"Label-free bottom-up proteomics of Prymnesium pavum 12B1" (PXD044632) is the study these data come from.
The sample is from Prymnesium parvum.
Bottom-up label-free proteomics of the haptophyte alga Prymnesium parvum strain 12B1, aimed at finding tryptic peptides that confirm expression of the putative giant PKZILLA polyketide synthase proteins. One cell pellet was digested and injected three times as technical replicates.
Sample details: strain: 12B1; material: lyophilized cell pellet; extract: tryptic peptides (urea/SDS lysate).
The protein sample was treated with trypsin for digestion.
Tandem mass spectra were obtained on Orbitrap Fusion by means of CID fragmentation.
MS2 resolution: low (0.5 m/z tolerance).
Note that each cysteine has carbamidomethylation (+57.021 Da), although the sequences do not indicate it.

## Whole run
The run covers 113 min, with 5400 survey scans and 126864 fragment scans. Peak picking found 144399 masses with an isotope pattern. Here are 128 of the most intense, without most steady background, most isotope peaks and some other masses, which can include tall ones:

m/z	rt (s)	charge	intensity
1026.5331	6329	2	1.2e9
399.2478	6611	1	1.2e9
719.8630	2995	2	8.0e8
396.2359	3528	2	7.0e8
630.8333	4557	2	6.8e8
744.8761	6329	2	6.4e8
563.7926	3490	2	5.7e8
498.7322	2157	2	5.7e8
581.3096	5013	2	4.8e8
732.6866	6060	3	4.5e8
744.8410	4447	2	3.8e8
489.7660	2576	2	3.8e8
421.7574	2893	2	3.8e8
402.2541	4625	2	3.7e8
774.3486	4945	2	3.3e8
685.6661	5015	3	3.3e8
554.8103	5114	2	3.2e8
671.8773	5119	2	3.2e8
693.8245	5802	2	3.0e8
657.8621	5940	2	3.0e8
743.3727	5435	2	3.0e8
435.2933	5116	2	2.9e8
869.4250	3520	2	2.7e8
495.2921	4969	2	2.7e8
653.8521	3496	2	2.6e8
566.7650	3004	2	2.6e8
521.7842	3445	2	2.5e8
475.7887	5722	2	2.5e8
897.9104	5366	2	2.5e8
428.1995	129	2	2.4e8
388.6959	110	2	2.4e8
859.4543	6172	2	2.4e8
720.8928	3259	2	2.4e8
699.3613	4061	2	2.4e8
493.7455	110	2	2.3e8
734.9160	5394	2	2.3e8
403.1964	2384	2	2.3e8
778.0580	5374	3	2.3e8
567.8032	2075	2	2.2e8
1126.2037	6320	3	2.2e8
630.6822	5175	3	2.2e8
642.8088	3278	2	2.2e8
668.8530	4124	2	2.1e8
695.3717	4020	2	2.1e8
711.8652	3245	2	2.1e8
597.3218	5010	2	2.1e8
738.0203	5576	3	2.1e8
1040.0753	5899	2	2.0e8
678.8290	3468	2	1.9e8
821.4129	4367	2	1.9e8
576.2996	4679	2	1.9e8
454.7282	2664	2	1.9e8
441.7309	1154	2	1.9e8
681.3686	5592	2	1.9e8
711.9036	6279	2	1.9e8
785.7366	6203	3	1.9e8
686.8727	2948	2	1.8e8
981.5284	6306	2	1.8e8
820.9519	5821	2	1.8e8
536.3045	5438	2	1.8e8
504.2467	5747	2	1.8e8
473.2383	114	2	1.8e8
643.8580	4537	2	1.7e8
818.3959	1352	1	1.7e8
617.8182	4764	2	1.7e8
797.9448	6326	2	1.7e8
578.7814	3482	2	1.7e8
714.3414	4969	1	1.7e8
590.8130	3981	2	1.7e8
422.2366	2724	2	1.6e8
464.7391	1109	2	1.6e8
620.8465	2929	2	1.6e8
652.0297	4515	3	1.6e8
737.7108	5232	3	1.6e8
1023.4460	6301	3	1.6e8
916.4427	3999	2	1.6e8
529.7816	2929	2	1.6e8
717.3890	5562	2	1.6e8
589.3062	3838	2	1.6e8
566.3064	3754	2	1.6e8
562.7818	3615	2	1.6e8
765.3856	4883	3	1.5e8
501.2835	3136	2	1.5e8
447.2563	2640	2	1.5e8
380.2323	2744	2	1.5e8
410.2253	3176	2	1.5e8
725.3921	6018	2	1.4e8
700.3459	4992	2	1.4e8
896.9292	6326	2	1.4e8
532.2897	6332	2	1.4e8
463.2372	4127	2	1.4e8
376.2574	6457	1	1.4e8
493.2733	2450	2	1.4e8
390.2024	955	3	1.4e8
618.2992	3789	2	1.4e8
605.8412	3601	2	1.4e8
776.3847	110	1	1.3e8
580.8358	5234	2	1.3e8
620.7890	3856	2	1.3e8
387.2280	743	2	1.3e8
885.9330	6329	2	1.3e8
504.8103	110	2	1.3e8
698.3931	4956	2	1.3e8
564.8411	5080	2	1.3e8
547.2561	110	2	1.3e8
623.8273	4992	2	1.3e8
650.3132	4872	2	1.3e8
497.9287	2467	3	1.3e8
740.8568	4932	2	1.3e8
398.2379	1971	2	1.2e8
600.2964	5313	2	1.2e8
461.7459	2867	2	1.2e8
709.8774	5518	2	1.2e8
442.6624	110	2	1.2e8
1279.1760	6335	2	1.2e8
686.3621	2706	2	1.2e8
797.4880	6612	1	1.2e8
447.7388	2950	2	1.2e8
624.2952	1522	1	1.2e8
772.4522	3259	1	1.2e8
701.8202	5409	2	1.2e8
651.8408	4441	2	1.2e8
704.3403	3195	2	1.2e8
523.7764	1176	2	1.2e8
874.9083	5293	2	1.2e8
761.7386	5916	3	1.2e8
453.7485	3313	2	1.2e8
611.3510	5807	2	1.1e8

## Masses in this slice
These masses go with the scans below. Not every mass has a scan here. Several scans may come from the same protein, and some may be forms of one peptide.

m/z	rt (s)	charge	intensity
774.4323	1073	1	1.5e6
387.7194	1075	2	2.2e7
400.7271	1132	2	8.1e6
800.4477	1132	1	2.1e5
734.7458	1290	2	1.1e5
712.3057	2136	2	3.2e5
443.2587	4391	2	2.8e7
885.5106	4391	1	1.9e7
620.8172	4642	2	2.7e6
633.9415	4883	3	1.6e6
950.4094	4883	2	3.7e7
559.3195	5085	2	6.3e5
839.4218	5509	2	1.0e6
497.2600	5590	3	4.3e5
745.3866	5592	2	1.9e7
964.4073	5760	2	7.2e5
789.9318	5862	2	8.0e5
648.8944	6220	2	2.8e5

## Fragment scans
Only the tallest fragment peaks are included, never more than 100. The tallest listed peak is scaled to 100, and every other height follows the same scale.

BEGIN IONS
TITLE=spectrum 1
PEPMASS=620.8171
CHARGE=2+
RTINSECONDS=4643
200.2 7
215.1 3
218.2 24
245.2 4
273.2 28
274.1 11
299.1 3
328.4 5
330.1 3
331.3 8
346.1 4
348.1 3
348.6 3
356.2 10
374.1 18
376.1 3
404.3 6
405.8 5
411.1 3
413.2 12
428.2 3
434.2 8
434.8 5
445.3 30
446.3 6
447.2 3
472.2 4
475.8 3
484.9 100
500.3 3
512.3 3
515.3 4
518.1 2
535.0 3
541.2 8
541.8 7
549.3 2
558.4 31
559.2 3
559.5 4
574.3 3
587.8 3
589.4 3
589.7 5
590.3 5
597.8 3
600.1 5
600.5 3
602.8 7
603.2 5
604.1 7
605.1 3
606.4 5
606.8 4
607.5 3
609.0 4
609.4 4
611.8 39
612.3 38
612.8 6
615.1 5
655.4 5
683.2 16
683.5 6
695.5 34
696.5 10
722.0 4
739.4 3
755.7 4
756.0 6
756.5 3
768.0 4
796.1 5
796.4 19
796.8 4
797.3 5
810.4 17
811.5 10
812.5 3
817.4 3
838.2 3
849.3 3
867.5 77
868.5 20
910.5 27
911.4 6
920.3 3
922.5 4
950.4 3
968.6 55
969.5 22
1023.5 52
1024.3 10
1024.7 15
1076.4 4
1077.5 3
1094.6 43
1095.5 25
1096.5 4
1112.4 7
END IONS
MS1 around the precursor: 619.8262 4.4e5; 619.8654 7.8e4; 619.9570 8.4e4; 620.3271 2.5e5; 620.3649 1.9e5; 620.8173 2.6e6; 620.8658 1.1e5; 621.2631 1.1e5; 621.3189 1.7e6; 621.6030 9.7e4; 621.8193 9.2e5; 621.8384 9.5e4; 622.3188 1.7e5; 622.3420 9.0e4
Top candidate: not identified

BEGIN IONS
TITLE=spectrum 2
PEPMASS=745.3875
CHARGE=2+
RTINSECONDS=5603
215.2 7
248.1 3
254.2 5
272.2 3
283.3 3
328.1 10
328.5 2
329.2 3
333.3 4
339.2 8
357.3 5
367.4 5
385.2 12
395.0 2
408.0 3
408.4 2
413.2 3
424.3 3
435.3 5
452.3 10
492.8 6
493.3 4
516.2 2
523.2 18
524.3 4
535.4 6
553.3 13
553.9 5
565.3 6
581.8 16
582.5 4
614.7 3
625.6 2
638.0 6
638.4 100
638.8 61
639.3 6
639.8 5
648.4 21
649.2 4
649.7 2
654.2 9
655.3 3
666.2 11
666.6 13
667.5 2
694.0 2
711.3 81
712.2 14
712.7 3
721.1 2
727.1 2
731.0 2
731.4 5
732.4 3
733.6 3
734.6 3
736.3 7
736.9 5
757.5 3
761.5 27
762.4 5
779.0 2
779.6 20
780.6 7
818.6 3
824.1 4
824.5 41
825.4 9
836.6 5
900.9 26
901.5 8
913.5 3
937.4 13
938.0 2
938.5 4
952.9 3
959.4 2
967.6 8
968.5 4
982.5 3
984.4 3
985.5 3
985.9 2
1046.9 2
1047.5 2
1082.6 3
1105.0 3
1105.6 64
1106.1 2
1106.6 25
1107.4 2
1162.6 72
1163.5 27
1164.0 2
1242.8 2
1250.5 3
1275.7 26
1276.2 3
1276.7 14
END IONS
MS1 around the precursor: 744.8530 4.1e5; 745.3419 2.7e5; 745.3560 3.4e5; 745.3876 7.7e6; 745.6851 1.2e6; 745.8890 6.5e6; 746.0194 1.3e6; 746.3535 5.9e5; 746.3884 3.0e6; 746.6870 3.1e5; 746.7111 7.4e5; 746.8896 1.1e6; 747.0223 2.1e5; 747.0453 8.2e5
Top candidate: TIIGPALIGMDCTK (high, 99%)
Source protein: phosphopyruvate hydratase (AB1Y20_011702, A0AB34IJ96)
Interpreted peaks:
b2	215.2
y2	248.1
b3	328.1
a4	357.3
b4-H2O	367.4
b4	385.2
y3	408.4
y4	523.2
y4 isotope	524.3
b6-H2O	535.4
b6	553.3
y11++	581.8
y12++	638.4
b7-H2O	648.4
b7-H2O isotope	649.2
y5	654.2
y5 isotope	655.3
b7	666.6
b7 isotope	667.5
y6	711.3
y6 isotope	712.2
b8-H2O	761.5
b8-H2O isotope	762.4
b8	779.6
b8 isotope	780.6
b9-H2O	818.6
y7	824.5
y7 isotope	825.4
b9	836.6
y8	937.4
b10	967.6
b10 isotope	968.5
b11	1082.6
y10	1105.6
y11	1162.6
y11 isotope	1163.5
y12	1275.7

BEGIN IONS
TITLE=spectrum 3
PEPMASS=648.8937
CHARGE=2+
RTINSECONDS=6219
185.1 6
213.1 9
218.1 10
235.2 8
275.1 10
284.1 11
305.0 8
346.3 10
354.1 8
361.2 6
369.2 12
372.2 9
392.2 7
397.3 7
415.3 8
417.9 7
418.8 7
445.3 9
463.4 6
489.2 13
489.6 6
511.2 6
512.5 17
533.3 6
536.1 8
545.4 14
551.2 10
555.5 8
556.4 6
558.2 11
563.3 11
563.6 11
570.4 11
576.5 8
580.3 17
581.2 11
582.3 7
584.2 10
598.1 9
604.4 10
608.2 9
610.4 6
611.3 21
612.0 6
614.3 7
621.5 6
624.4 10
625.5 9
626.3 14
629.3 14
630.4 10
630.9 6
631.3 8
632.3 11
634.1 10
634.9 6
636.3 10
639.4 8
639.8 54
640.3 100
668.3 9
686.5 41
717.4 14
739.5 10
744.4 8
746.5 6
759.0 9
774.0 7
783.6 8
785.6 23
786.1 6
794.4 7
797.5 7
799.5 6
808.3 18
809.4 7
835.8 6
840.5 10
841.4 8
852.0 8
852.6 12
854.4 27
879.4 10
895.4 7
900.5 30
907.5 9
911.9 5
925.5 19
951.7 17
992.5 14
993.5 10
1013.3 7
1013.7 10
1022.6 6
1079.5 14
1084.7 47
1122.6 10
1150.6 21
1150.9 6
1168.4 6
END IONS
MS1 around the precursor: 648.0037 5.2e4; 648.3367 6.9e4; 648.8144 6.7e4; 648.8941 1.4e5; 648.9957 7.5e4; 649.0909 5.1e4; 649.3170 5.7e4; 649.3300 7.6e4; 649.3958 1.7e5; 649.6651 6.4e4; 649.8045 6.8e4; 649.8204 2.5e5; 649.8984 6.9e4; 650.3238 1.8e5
Top candidate: VIALDVGALVAGAK (high, 99%)
Source protein: Clp R domain-containing protein (AB1Y20_018115, A0AB34JNW9)
Interpreted peaks:
a2	185.1
b2	213.1
y2	218.1
y3	275.1
b3	284.1
y4	346.3
b4	397.3
y5	445.3
b5	512.5
y6	558.2
b6	611.3
y7	629.3
parent-H2O++	640.3
b7	668.3
y8	686.5
b8	739.5
y9	785.6
b9	852.6
y10	900.5
b10	951.7
y11	1013.7
b11	1022.6
y12	1084.7
b13	1150.6

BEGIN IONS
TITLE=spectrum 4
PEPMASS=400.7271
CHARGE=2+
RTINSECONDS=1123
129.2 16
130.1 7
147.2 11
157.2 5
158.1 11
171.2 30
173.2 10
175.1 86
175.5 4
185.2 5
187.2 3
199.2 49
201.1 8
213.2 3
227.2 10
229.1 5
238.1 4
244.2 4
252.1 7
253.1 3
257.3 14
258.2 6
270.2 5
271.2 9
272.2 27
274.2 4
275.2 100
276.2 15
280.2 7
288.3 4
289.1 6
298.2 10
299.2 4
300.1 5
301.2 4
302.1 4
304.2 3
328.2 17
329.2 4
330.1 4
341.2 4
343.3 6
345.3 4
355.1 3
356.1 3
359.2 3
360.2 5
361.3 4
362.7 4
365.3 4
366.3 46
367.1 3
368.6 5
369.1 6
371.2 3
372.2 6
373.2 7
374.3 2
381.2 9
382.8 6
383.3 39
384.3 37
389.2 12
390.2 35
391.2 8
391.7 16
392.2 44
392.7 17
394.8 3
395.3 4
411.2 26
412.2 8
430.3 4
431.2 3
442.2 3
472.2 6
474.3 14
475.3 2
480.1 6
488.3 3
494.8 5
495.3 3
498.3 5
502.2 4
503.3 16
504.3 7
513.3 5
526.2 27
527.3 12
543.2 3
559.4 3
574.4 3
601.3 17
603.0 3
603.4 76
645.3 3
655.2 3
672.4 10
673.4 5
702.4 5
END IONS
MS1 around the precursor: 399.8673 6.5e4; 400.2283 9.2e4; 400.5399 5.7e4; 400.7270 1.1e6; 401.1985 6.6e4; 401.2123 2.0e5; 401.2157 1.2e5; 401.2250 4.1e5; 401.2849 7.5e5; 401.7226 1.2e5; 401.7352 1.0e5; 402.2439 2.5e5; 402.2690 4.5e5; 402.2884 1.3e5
Top candidate: [-17.0265]-QSVIDKK (high, 99%)
Source protein: phosphopyruvate hydratase (AB1Y20_011702, A0AB34IJ96)
Interpreted peaks:
y1	147.2
a2	171.2
b2	199.2
y2-H2O	257.3
a3	270.2
y2	275.2
b3-H2O	280.2
b3	298.2
y3-NH3	373.2
y3-NH3 isotope	374.3
y3	390.2
y3 isotope	391.2
parent-H2O++	392.2
b4	411.2
b4 isotope	412.2
y4	503.3
y4 isotope	504.3
b5	526.2
b5 isotope	527.3
y6-NH3	672.4
y6-NH3 isotope	673.4

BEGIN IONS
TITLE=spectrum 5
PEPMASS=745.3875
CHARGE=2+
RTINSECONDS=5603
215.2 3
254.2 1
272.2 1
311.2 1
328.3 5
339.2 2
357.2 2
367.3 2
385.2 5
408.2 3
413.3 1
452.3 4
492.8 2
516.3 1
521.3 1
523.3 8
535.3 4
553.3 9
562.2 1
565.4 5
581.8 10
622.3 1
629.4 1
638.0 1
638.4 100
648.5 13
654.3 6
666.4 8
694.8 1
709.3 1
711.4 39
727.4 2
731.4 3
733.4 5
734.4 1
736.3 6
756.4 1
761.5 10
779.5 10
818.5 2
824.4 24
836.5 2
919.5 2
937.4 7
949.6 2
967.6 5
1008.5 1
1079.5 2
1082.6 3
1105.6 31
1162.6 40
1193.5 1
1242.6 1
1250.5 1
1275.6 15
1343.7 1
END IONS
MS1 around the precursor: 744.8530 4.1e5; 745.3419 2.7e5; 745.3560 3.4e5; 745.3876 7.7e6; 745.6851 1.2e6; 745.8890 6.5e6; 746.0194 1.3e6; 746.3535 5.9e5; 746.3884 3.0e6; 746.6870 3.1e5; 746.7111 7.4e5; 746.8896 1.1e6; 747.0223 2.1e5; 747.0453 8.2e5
Same precursor as scan 2 and at about the same time. The peaks in common include scan 2's y6, y7, y8, y10, y11, y11++, y12 and y12++.
Top candidate: TIIGPALIGMDCTK (high, 99%)
Source protein: phosphopyruvate hydratase (AB1Y20_011702, A0AB34IJ96)
Interpreted peaks:
b2	215.2
b3	328.3
b4-H2O	367.3
b4	385.2
y3	408.2
y4	523.3
b6-H2O	535.3
b6	553.3
y11++	581.8
y12++	638.4
b7-H2O	648.5
y5	654.3
b7	666.4
y6	711.4
parent-H2O++	736.3
b8-H2O	761.5
b8	779.5
b9-H2O	818.5
y7	824.4
b9	836.5
y8-H2O	919.5
y8	937.4
b10-H2O	949.6
b10	967.6
b11	1082.6
y10	1105.6
y11	1162.6
b12	1242.6
y12	1275.6
b13	1343.7

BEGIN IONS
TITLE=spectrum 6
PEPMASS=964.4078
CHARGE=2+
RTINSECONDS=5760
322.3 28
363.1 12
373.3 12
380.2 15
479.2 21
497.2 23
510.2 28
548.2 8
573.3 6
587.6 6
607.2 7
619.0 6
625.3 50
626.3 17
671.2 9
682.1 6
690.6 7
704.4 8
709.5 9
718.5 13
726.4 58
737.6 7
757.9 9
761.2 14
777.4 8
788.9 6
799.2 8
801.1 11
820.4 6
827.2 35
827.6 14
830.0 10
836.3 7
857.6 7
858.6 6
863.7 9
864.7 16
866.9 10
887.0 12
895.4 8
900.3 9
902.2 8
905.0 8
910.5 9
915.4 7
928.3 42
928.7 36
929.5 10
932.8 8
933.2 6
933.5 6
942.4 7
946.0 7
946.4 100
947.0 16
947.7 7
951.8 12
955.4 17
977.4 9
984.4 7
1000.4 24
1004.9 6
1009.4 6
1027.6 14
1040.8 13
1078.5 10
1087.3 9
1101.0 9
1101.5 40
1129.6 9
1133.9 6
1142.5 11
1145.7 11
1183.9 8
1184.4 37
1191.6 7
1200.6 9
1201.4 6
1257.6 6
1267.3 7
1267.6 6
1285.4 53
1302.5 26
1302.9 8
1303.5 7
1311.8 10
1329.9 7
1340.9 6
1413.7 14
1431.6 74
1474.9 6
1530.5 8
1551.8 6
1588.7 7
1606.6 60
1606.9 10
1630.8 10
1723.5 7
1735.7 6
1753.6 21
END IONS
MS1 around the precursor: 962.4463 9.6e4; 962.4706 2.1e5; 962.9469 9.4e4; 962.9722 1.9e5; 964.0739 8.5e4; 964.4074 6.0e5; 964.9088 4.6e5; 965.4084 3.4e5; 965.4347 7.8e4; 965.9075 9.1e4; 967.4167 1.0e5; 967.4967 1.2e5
Top candidate: [+27.9949]-GNPTVECDVTTTDGMFR (fairly high, 90%)
Source protein: phosphopyruvate hydratase (AB1Y20_011702, A0AB34IJ96)
Interpreted peaks:
y2	322.3
b4-H2O	380.2
b5-H2O	479.2
b5	497.2
y4	510.2
y5-H2O	607.2
y5	625.3
y6	726.4
y7	827.2
y8-H2O	910.5
y8	928.3
parent-H2O++	955.4
b9	1000.4
y9-H2O	1009.4
y9	1027.6
b10	1101.5
y10	1142.5
b11-H2O	1184.4
b12-H2O or y11-NH3	1285.4
y11	1302.5
y12-H2O	1413.7
y12	1431.6
y13	1530.5
b15-H2O	1588.7
b15	1606.6
b16-H2O	1735.7
b16	1753.6

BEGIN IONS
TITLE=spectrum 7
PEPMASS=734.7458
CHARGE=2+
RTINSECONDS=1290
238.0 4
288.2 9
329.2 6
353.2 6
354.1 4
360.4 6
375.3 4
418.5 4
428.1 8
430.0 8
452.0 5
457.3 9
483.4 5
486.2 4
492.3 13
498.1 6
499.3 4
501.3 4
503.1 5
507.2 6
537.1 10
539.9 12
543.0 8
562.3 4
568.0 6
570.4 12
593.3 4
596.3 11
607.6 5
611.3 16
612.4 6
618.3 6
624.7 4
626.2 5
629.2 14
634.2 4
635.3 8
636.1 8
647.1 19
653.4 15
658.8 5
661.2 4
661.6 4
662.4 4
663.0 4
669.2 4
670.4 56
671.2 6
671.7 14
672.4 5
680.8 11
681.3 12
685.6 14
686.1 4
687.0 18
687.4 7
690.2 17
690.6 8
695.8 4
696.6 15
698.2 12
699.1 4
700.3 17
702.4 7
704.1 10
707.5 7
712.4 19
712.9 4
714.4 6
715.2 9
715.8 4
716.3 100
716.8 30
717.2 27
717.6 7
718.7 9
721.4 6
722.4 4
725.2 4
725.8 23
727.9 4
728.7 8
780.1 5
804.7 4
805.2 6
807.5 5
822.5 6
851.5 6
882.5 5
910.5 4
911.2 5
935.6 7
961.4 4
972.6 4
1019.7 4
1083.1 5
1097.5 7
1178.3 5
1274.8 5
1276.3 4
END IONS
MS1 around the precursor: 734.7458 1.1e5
Top candidate: no confident match

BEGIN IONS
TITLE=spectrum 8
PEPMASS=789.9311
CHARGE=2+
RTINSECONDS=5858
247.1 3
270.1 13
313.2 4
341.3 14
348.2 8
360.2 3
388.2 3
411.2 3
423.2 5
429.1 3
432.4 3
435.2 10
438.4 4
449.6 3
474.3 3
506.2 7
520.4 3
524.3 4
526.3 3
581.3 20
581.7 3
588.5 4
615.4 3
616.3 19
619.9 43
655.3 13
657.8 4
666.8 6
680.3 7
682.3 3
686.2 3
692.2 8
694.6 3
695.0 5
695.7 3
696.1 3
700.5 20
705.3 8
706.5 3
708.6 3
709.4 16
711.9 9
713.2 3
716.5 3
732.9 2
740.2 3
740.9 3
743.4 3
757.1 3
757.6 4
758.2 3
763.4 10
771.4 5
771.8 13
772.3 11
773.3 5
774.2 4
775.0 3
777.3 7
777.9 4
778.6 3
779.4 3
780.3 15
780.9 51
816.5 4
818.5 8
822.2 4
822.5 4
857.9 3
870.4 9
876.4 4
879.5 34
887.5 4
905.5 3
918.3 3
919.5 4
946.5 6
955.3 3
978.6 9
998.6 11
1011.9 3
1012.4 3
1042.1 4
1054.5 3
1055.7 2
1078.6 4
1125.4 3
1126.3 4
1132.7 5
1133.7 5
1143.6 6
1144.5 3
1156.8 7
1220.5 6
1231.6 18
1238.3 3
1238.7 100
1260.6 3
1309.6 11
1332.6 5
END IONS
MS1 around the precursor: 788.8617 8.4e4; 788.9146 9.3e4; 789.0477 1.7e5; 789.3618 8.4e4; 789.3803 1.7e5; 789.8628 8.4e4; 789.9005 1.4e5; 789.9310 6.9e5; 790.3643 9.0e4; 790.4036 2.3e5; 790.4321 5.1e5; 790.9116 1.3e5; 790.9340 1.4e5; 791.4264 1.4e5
Top candidate: GVLAPYVGLQGTFTR (high, 99%)
Source protein: Uncharacterized protein (AB1Y20_016147, A0AB34K288)
Interpreted peaks:
b3	270.1
a4	313.2
b4	341.3
y3	423.2
b5	438.4
y4	524.3
y5	581.3
y11++	619.9
y12++	655.3
b7	700.5
y6	709.4
y13++	711.9
b8	757.6
parent-H2O++	780.9
y7	822.5
b9	870.4
y8	879.5
y9	978.6
b10	998.6
b12	1156.8
y11	1238.7
y12	1309.6

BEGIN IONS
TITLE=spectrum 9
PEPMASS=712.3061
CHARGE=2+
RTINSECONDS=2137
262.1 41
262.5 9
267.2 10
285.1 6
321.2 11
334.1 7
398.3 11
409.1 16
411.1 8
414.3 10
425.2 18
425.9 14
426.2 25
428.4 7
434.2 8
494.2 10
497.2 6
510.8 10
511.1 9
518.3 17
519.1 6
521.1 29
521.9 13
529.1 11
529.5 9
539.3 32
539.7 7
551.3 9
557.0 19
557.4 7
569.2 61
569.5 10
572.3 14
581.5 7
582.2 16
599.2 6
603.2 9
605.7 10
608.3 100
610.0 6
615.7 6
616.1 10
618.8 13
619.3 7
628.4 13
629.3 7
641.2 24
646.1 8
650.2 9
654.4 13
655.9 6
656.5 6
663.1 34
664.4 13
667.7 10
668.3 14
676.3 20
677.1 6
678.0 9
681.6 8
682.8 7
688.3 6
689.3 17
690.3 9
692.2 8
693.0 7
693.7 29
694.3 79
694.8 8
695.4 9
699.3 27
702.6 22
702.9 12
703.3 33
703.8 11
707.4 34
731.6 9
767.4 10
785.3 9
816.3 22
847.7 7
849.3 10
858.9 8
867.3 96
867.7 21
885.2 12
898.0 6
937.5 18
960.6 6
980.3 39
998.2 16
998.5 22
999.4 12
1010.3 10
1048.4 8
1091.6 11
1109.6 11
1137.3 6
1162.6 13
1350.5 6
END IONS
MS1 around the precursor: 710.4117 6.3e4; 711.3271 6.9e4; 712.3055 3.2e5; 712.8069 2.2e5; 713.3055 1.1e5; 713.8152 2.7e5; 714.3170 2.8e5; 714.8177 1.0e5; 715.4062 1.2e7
Top candidate: EGQELCVSSGDSR (high, 99%)
Source protein: Macrocin O-methyltransferase (AB1Y20_021817, A0AB34JMC7)
Interpreted peaks:
y2	262.1
b4-H2O	426.2
y4	434.2
y5	521.1
y5 isotope	521.9
b5-H2O	539.3
b5	557.4
y6	608.3
y11++	619.3
y7-H2O or a6	689.3
b6-H2O	699.3
parent-H2O++	703.3
y7	707.4
b7	816.3
y8-H2O	849.3
y8	867.3
y9	980.3
y10	1109.6
b11	1162.6

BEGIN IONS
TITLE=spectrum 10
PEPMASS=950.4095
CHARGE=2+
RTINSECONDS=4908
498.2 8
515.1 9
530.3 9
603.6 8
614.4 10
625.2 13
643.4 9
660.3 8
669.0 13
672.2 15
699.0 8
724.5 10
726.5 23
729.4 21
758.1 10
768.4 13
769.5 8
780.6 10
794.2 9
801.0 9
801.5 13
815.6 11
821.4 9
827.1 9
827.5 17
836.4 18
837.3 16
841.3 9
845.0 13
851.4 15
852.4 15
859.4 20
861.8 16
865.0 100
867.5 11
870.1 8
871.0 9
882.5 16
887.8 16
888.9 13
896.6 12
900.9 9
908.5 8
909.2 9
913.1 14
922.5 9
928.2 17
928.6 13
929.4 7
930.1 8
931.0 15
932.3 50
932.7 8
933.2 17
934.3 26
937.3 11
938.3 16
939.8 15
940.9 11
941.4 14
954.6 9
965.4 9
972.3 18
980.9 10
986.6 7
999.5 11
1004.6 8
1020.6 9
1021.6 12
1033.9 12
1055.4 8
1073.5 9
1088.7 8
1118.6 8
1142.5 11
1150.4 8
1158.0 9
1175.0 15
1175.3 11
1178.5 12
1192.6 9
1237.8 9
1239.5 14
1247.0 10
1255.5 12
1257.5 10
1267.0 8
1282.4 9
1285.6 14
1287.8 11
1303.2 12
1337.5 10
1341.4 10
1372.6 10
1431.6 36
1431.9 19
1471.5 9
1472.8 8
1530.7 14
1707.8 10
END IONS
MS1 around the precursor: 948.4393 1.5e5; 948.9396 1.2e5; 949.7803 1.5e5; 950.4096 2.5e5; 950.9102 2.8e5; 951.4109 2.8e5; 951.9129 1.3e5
Against scan 6, the neutral mass is about 28.00 Da lighter. Shared peaks include scan 6's y5, y6, y7, y8, y10, y12 and y13. Moved by the same mass: scan 6's b10 to 1073.5.
Top candidate: GNPTVECDVTTTDGMFR (high, 99%)
Source protein: phosphopyruvate hydratase (AB1Y20_011702, A0AB34IJ96)
Interpreted peaks:
y5	625.2
y6	726.5
y7	827.5
y15++	865.0
y8	928.6
parent-H2O++	941.4
b10	1073.5
y10	1142.5
b13-H2O	1372.6
y12	1431.6
y13	1530.7
b16-H2O	1707.8

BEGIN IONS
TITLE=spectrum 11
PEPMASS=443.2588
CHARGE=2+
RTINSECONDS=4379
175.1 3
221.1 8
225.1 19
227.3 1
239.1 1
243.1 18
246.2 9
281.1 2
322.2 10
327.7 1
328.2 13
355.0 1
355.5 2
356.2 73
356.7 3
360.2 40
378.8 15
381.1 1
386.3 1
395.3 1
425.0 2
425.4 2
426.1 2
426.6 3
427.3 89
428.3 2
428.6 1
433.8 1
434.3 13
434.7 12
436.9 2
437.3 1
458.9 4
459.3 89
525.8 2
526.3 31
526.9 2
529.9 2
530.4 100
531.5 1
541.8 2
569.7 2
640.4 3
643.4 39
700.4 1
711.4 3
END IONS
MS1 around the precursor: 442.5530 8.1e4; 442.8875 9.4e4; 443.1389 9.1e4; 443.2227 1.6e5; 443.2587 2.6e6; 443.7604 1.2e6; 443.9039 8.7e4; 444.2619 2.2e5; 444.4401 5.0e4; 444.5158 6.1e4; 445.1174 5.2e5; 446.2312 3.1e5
Top candidate: [+42.0106]-SIIAVNAR (high, 99%)
Source protein: phosphopyruvate hydratase (AB1Y20_011702, A0AB34IJ96)
Interpreted peaks:
y1	175.1
b2-H2O	225.1
b2	243.1
y2	246.2
y6++	322.2
a3	328.2
b3	356.2
y3	360.2
y7++	378.8
b4	427.3
b4 isotope	428.3
parent-H2O++	434.3
y4	459.3
b5	526.3
y5	530.4
y5 isotope	531.5
b6	640.4
y6	643.4
b7	711.4

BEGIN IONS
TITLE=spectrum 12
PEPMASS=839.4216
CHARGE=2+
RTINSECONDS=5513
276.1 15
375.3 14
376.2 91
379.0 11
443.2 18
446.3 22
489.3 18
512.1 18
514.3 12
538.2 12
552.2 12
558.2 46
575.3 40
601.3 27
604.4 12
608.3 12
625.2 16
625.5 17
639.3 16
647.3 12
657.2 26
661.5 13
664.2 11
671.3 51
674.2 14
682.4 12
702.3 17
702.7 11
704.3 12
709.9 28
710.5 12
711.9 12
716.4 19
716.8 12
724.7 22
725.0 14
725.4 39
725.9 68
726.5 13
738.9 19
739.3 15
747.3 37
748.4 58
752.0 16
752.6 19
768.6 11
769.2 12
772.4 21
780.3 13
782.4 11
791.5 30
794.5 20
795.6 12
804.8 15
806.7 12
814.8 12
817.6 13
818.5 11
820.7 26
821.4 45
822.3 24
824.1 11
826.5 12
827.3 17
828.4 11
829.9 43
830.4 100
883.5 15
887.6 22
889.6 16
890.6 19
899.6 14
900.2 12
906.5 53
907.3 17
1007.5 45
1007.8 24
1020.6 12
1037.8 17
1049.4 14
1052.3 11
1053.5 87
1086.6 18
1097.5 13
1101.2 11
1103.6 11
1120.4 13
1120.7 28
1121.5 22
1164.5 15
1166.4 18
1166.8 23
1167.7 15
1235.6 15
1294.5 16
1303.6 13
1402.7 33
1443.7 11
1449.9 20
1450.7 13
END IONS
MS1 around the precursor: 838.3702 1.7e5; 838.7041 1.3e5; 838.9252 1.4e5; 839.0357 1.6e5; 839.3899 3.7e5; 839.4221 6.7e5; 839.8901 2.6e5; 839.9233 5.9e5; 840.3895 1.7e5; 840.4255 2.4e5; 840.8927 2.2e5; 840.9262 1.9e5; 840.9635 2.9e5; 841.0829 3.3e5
Top candidate: ALAQQLFDSEEAVTR (high, 99%)
Source protein: Clp R domain-containing protein (AB1Y20_018115, A0AB34JNW9)
Interpreted peaks:
y2	276.1
y3	375.3
y4	446.3
y5	575.3
b6-NH3	608.3
b6	625.5
y6	704.3
y13++	747.3
b7	772.4
y7	791.5
parent-H2O++	830.4
b8	887.6
y8	906.5
y8 isotope	907.3
y9	1053.5
b10-NH3	1086.6
b10	1103.6
y10	1166.8
y10 isotope	1167.7
y11	1294.5
b12	1303.6
b13	1402.7

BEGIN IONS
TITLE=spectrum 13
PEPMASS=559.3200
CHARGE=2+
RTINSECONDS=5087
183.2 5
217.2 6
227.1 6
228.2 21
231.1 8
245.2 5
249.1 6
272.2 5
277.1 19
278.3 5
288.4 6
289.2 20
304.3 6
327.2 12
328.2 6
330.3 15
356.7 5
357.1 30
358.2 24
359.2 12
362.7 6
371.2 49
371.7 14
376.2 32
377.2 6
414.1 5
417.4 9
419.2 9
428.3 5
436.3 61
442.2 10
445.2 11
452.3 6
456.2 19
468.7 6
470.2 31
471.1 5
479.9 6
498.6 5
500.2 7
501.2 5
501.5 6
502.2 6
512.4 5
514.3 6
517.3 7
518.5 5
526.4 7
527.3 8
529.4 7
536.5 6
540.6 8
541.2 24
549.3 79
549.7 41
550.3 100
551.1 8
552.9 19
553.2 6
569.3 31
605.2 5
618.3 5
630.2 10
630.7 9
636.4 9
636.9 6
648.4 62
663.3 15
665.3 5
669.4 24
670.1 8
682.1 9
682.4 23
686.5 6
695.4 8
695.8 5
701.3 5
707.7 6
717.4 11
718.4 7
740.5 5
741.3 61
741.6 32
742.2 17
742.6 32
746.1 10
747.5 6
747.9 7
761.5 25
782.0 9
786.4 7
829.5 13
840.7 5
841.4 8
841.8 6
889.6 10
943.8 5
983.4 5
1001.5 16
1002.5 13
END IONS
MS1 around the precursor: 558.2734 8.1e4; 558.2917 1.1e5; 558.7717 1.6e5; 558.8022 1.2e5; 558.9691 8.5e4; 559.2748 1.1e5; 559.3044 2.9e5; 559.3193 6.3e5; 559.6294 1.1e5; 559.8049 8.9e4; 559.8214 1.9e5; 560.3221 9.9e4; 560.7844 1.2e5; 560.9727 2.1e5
Top candidate: IDQIVLFNR (high, 99%)
Source protein: Clp R domain-containing protein (AB1Y20_018115, A0AB34JNW9)
Interpreted peaks:
y2-NH3	272.2
y2	289.2
b3	357.1
y3-NH3	419.2
y3	436.3
y7++	445.2
b4-H2O	452.3
b4	470.2
b4 isotope	471.1
y4	549.3
parent-H2O++	550.3
b5	569.3
y5	648.4
b6-NH3	665.3
b6	682.4
y6	761.5
b7	829.5
y7	889.6

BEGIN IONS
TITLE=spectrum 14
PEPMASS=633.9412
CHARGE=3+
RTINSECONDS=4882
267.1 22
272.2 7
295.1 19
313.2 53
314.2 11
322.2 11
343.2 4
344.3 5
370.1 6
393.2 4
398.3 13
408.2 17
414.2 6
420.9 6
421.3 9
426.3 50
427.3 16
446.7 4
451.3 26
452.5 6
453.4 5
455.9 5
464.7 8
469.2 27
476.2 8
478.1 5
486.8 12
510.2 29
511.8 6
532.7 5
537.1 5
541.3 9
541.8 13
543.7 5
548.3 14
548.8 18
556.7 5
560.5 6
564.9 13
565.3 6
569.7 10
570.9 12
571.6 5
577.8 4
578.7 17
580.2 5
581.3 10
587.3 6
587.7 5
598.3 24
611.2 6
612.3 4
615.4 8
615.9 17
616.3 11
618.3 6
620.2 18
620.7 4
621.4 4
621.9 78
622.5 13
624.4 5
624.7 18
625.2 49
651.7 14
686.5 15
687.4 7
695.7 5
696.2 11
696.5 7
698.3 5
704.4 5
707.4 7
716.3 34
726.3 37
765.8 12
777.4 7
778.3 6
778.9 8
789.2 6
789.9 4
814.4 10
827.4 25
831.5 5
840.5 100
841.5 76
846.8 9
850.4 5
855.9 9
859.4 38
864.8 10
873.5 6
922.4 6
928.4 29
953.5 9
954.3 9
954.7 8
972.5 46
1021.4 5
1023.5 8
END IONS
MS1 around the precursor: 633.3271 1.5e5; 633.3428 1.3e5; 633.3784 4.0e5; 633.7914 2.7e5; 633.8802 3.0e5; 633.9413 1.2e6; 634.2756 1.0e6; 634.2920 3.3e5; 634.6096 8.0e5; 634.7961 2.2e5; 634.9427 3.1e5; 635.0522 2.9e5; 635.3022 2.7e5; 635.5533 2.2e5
The same neutral mass as scan 10, in a different charge state and at about the same time. The peaks in common include scan 10's y5, y6, y7, y8 and y15++.
Top candidate: GNPTVECDVTTTDGMFR (high, 99%)
Source protein: phosphopyruvate hydratase (AB1Y20_011702, A0AB34IJ96)
Interpreted peaks:
y5++	313.2
y2	322.2
b4	370.1
y8++	464.7
b5	469.2
b9++	486.8
y4	510.2
b11-H2O++	578.7
b6-NH3	581.3
b11++	587.7
b6	598.3
y5	625.2
y11++	651.7
b13++	695.7
y12++	716.3
y6	726.3
y13++	765.8
b15++	789.9
y7	827.4
y15++	864.8
y8	928.4
b9	972.5

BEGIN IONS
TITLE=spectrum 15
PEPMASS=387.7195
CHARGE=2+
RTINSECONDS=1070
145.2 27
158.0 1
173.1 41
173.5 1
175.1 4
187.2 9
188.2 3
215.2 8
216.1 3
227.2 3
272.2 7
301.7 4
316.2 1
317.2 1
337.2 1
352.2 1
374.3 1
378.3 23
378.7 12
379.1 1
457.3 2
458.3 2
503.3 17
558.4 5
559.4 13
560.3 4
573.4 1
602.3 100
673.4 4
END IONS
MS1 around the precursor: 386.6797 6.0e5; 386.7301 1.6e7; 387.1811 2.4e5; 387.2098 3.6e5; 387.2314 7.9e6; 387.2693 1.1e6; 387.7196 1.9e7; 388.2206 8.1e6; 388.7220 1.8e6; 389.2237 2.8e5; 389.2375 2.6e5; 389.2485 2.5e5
Top candidate: TAVENIK (fairly high, 95%)
Source protein: phosphopyruvate hydratase (AB1Y20_011702, A0AB34IJ96)
Interpreted peaks:
a2	145.2
b2	173.1
b3	272.2
y5++	301.7
parent-H2O++	378.7
y4	503.3
y5	602.3
y6	673.4

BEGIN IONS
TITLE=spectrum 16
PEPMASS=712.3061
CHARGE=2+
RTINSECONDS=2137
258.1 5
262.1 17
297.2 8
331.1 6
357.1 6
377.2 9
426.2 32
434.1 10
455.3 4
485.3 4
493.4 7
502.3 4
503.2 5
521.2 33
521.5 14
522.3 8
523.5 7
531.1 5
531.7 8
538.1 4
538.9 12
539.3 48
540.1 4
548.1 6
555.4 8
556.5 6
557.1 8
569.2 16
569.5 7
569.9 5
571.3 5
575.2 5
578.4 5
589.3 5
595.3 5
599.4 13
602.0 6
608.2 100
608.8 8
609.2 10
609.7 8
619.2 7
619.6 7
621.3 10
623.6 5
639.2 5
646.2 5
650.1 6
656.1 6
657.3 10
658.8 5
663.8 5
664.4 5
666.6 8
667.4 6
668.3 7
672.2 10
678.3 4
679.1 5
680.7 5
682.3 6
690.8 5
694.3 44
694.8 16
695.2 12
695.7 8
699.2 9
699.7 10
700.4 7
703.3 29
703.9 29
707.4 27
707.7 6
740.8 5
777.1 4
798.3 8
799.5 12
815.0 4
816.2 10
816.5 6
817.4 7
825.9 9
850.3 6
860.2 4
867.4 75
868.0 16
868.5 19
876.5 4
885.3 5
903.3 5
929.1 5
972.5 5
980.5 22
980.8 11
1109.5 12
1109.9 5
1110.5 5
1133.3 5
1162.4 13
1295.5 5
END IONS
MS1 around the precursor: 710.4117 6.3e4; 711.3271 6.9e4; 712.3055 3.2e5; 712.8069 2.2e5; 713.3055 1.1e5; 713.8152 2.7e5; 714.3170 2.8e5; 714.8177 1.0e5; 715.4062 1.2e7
The same precursor as scan 9 and at about the same time. The peaks in common include scan 9's y2, y4, y5, y6, y7, y8, y9 and y10.
Top candidate: EGQELCVSSGDSR (high, 99%)
Source protein: Macrocin O-methyltransferase (AB1Y20_021817, A0AB34JMC7)
Interpreted peaks:
y2	262.1
b3-H2O	297.2
y3	377.2
b4-H2O	426.2
y4	434.1
y5-H2O	503.2
y5	521.2
b5-H2O	539.3
b5	557.1
y6	608.2
b6-H2O	699.2
parent-H2O++	703.3
y7	707.4
b7-H2O	798.3
b7	816.2
y8-NH3	850.3
y8	867.4
b8-H2O	885.3
b8	903.3
b9-H2O	972.5
y9	980.5
y10	1109.5
b11	1162.4

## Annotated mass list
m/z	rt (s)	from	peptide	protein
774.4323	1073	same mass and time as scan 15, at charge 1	TAVENIK	phosphopyruvate hydratase (A0AB34IJ96)
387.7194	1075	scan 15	TAVENIK	phosphopyruvate hydratase (A0AB34IJ96)
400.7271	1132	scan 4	[-17.0265]-QSVIDKK	phosphopyruvate hydratase (A0AB34IJ96)
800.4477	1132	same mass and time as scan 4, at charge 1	[-17.0265]-QSVIDKK	phosphopyruvate hydratase (A0AB34IJ96)
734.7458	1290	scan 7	unlabelled	-
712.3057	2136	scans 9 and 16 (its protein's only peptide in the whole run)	EGQELCVSSGDSR	Macrocin O-methyltransferase (A0AB34JMC7) (rests on one peptide)
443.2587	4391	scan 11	[+42.0106]-SIIAVNAR	phosphopyruvate hydratase (A0AB34IJ96)
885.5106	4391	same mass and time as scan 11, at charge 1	[+42.0106]-SIIAVNAR	phosphopyruvate hydratase (A0AB34IJ96)
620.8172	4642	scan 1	unlabelled	-
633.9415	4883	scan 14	GNPTVECDVTTTDGMFR	phosphopyruvate hydratase (A0AB34IJ96)
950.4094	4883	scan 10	GNPTVECDVTTTDGMFR	phosphopyruvate hydratase (A0AB34IJ96)
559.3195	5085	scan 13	IDQIVLFNR	Clp R domain-containing protein (A0AB34JNW9)
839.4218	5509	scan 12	ALAQQLFDSEEAVTR	Clp R domain-containing protein (A0AB34JNW9)
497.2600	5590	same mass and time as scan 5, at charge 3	TIIGPALIGMDCTK	phosphopyruvate hydratase (A0AB34IJ96)
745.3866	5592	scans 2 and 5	TIIGPALIGMDCTK	phosphopyruvate hydratase (A0AB34IJ96)
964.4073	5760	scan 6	[+27.9949]-GNPTVECDVTTTDGMFR	phosphopyruvate hydratase (A0AB34IJ96)
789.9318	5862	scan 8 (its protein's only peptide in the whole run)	GVLAPYVGLQGTFTR	Uncharacterized protein (A0AB34K288) (rests on one peptide)
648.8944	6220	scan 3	VIALDVGALVAGAK	Clp R domain-containing protein (A0AB34JNW9)

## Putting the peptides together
- Scans 2, 4, 5, 6, 10, 11, 14 and 15: 5 peptides of phosphopyruvate hydratase (AB1Y20_011702, A0AB34IJ96). These scans cover residues 2-9, 16-32 and 64-91 of its 449 residues.
- Scans 3, 12 and 13: 3 peptides of Clp R domain-containing protein (AB1Y20_018115, A0AB34JNW9). These scans cover residues 189-202, 593-607 and 733-741 of its 881 residues.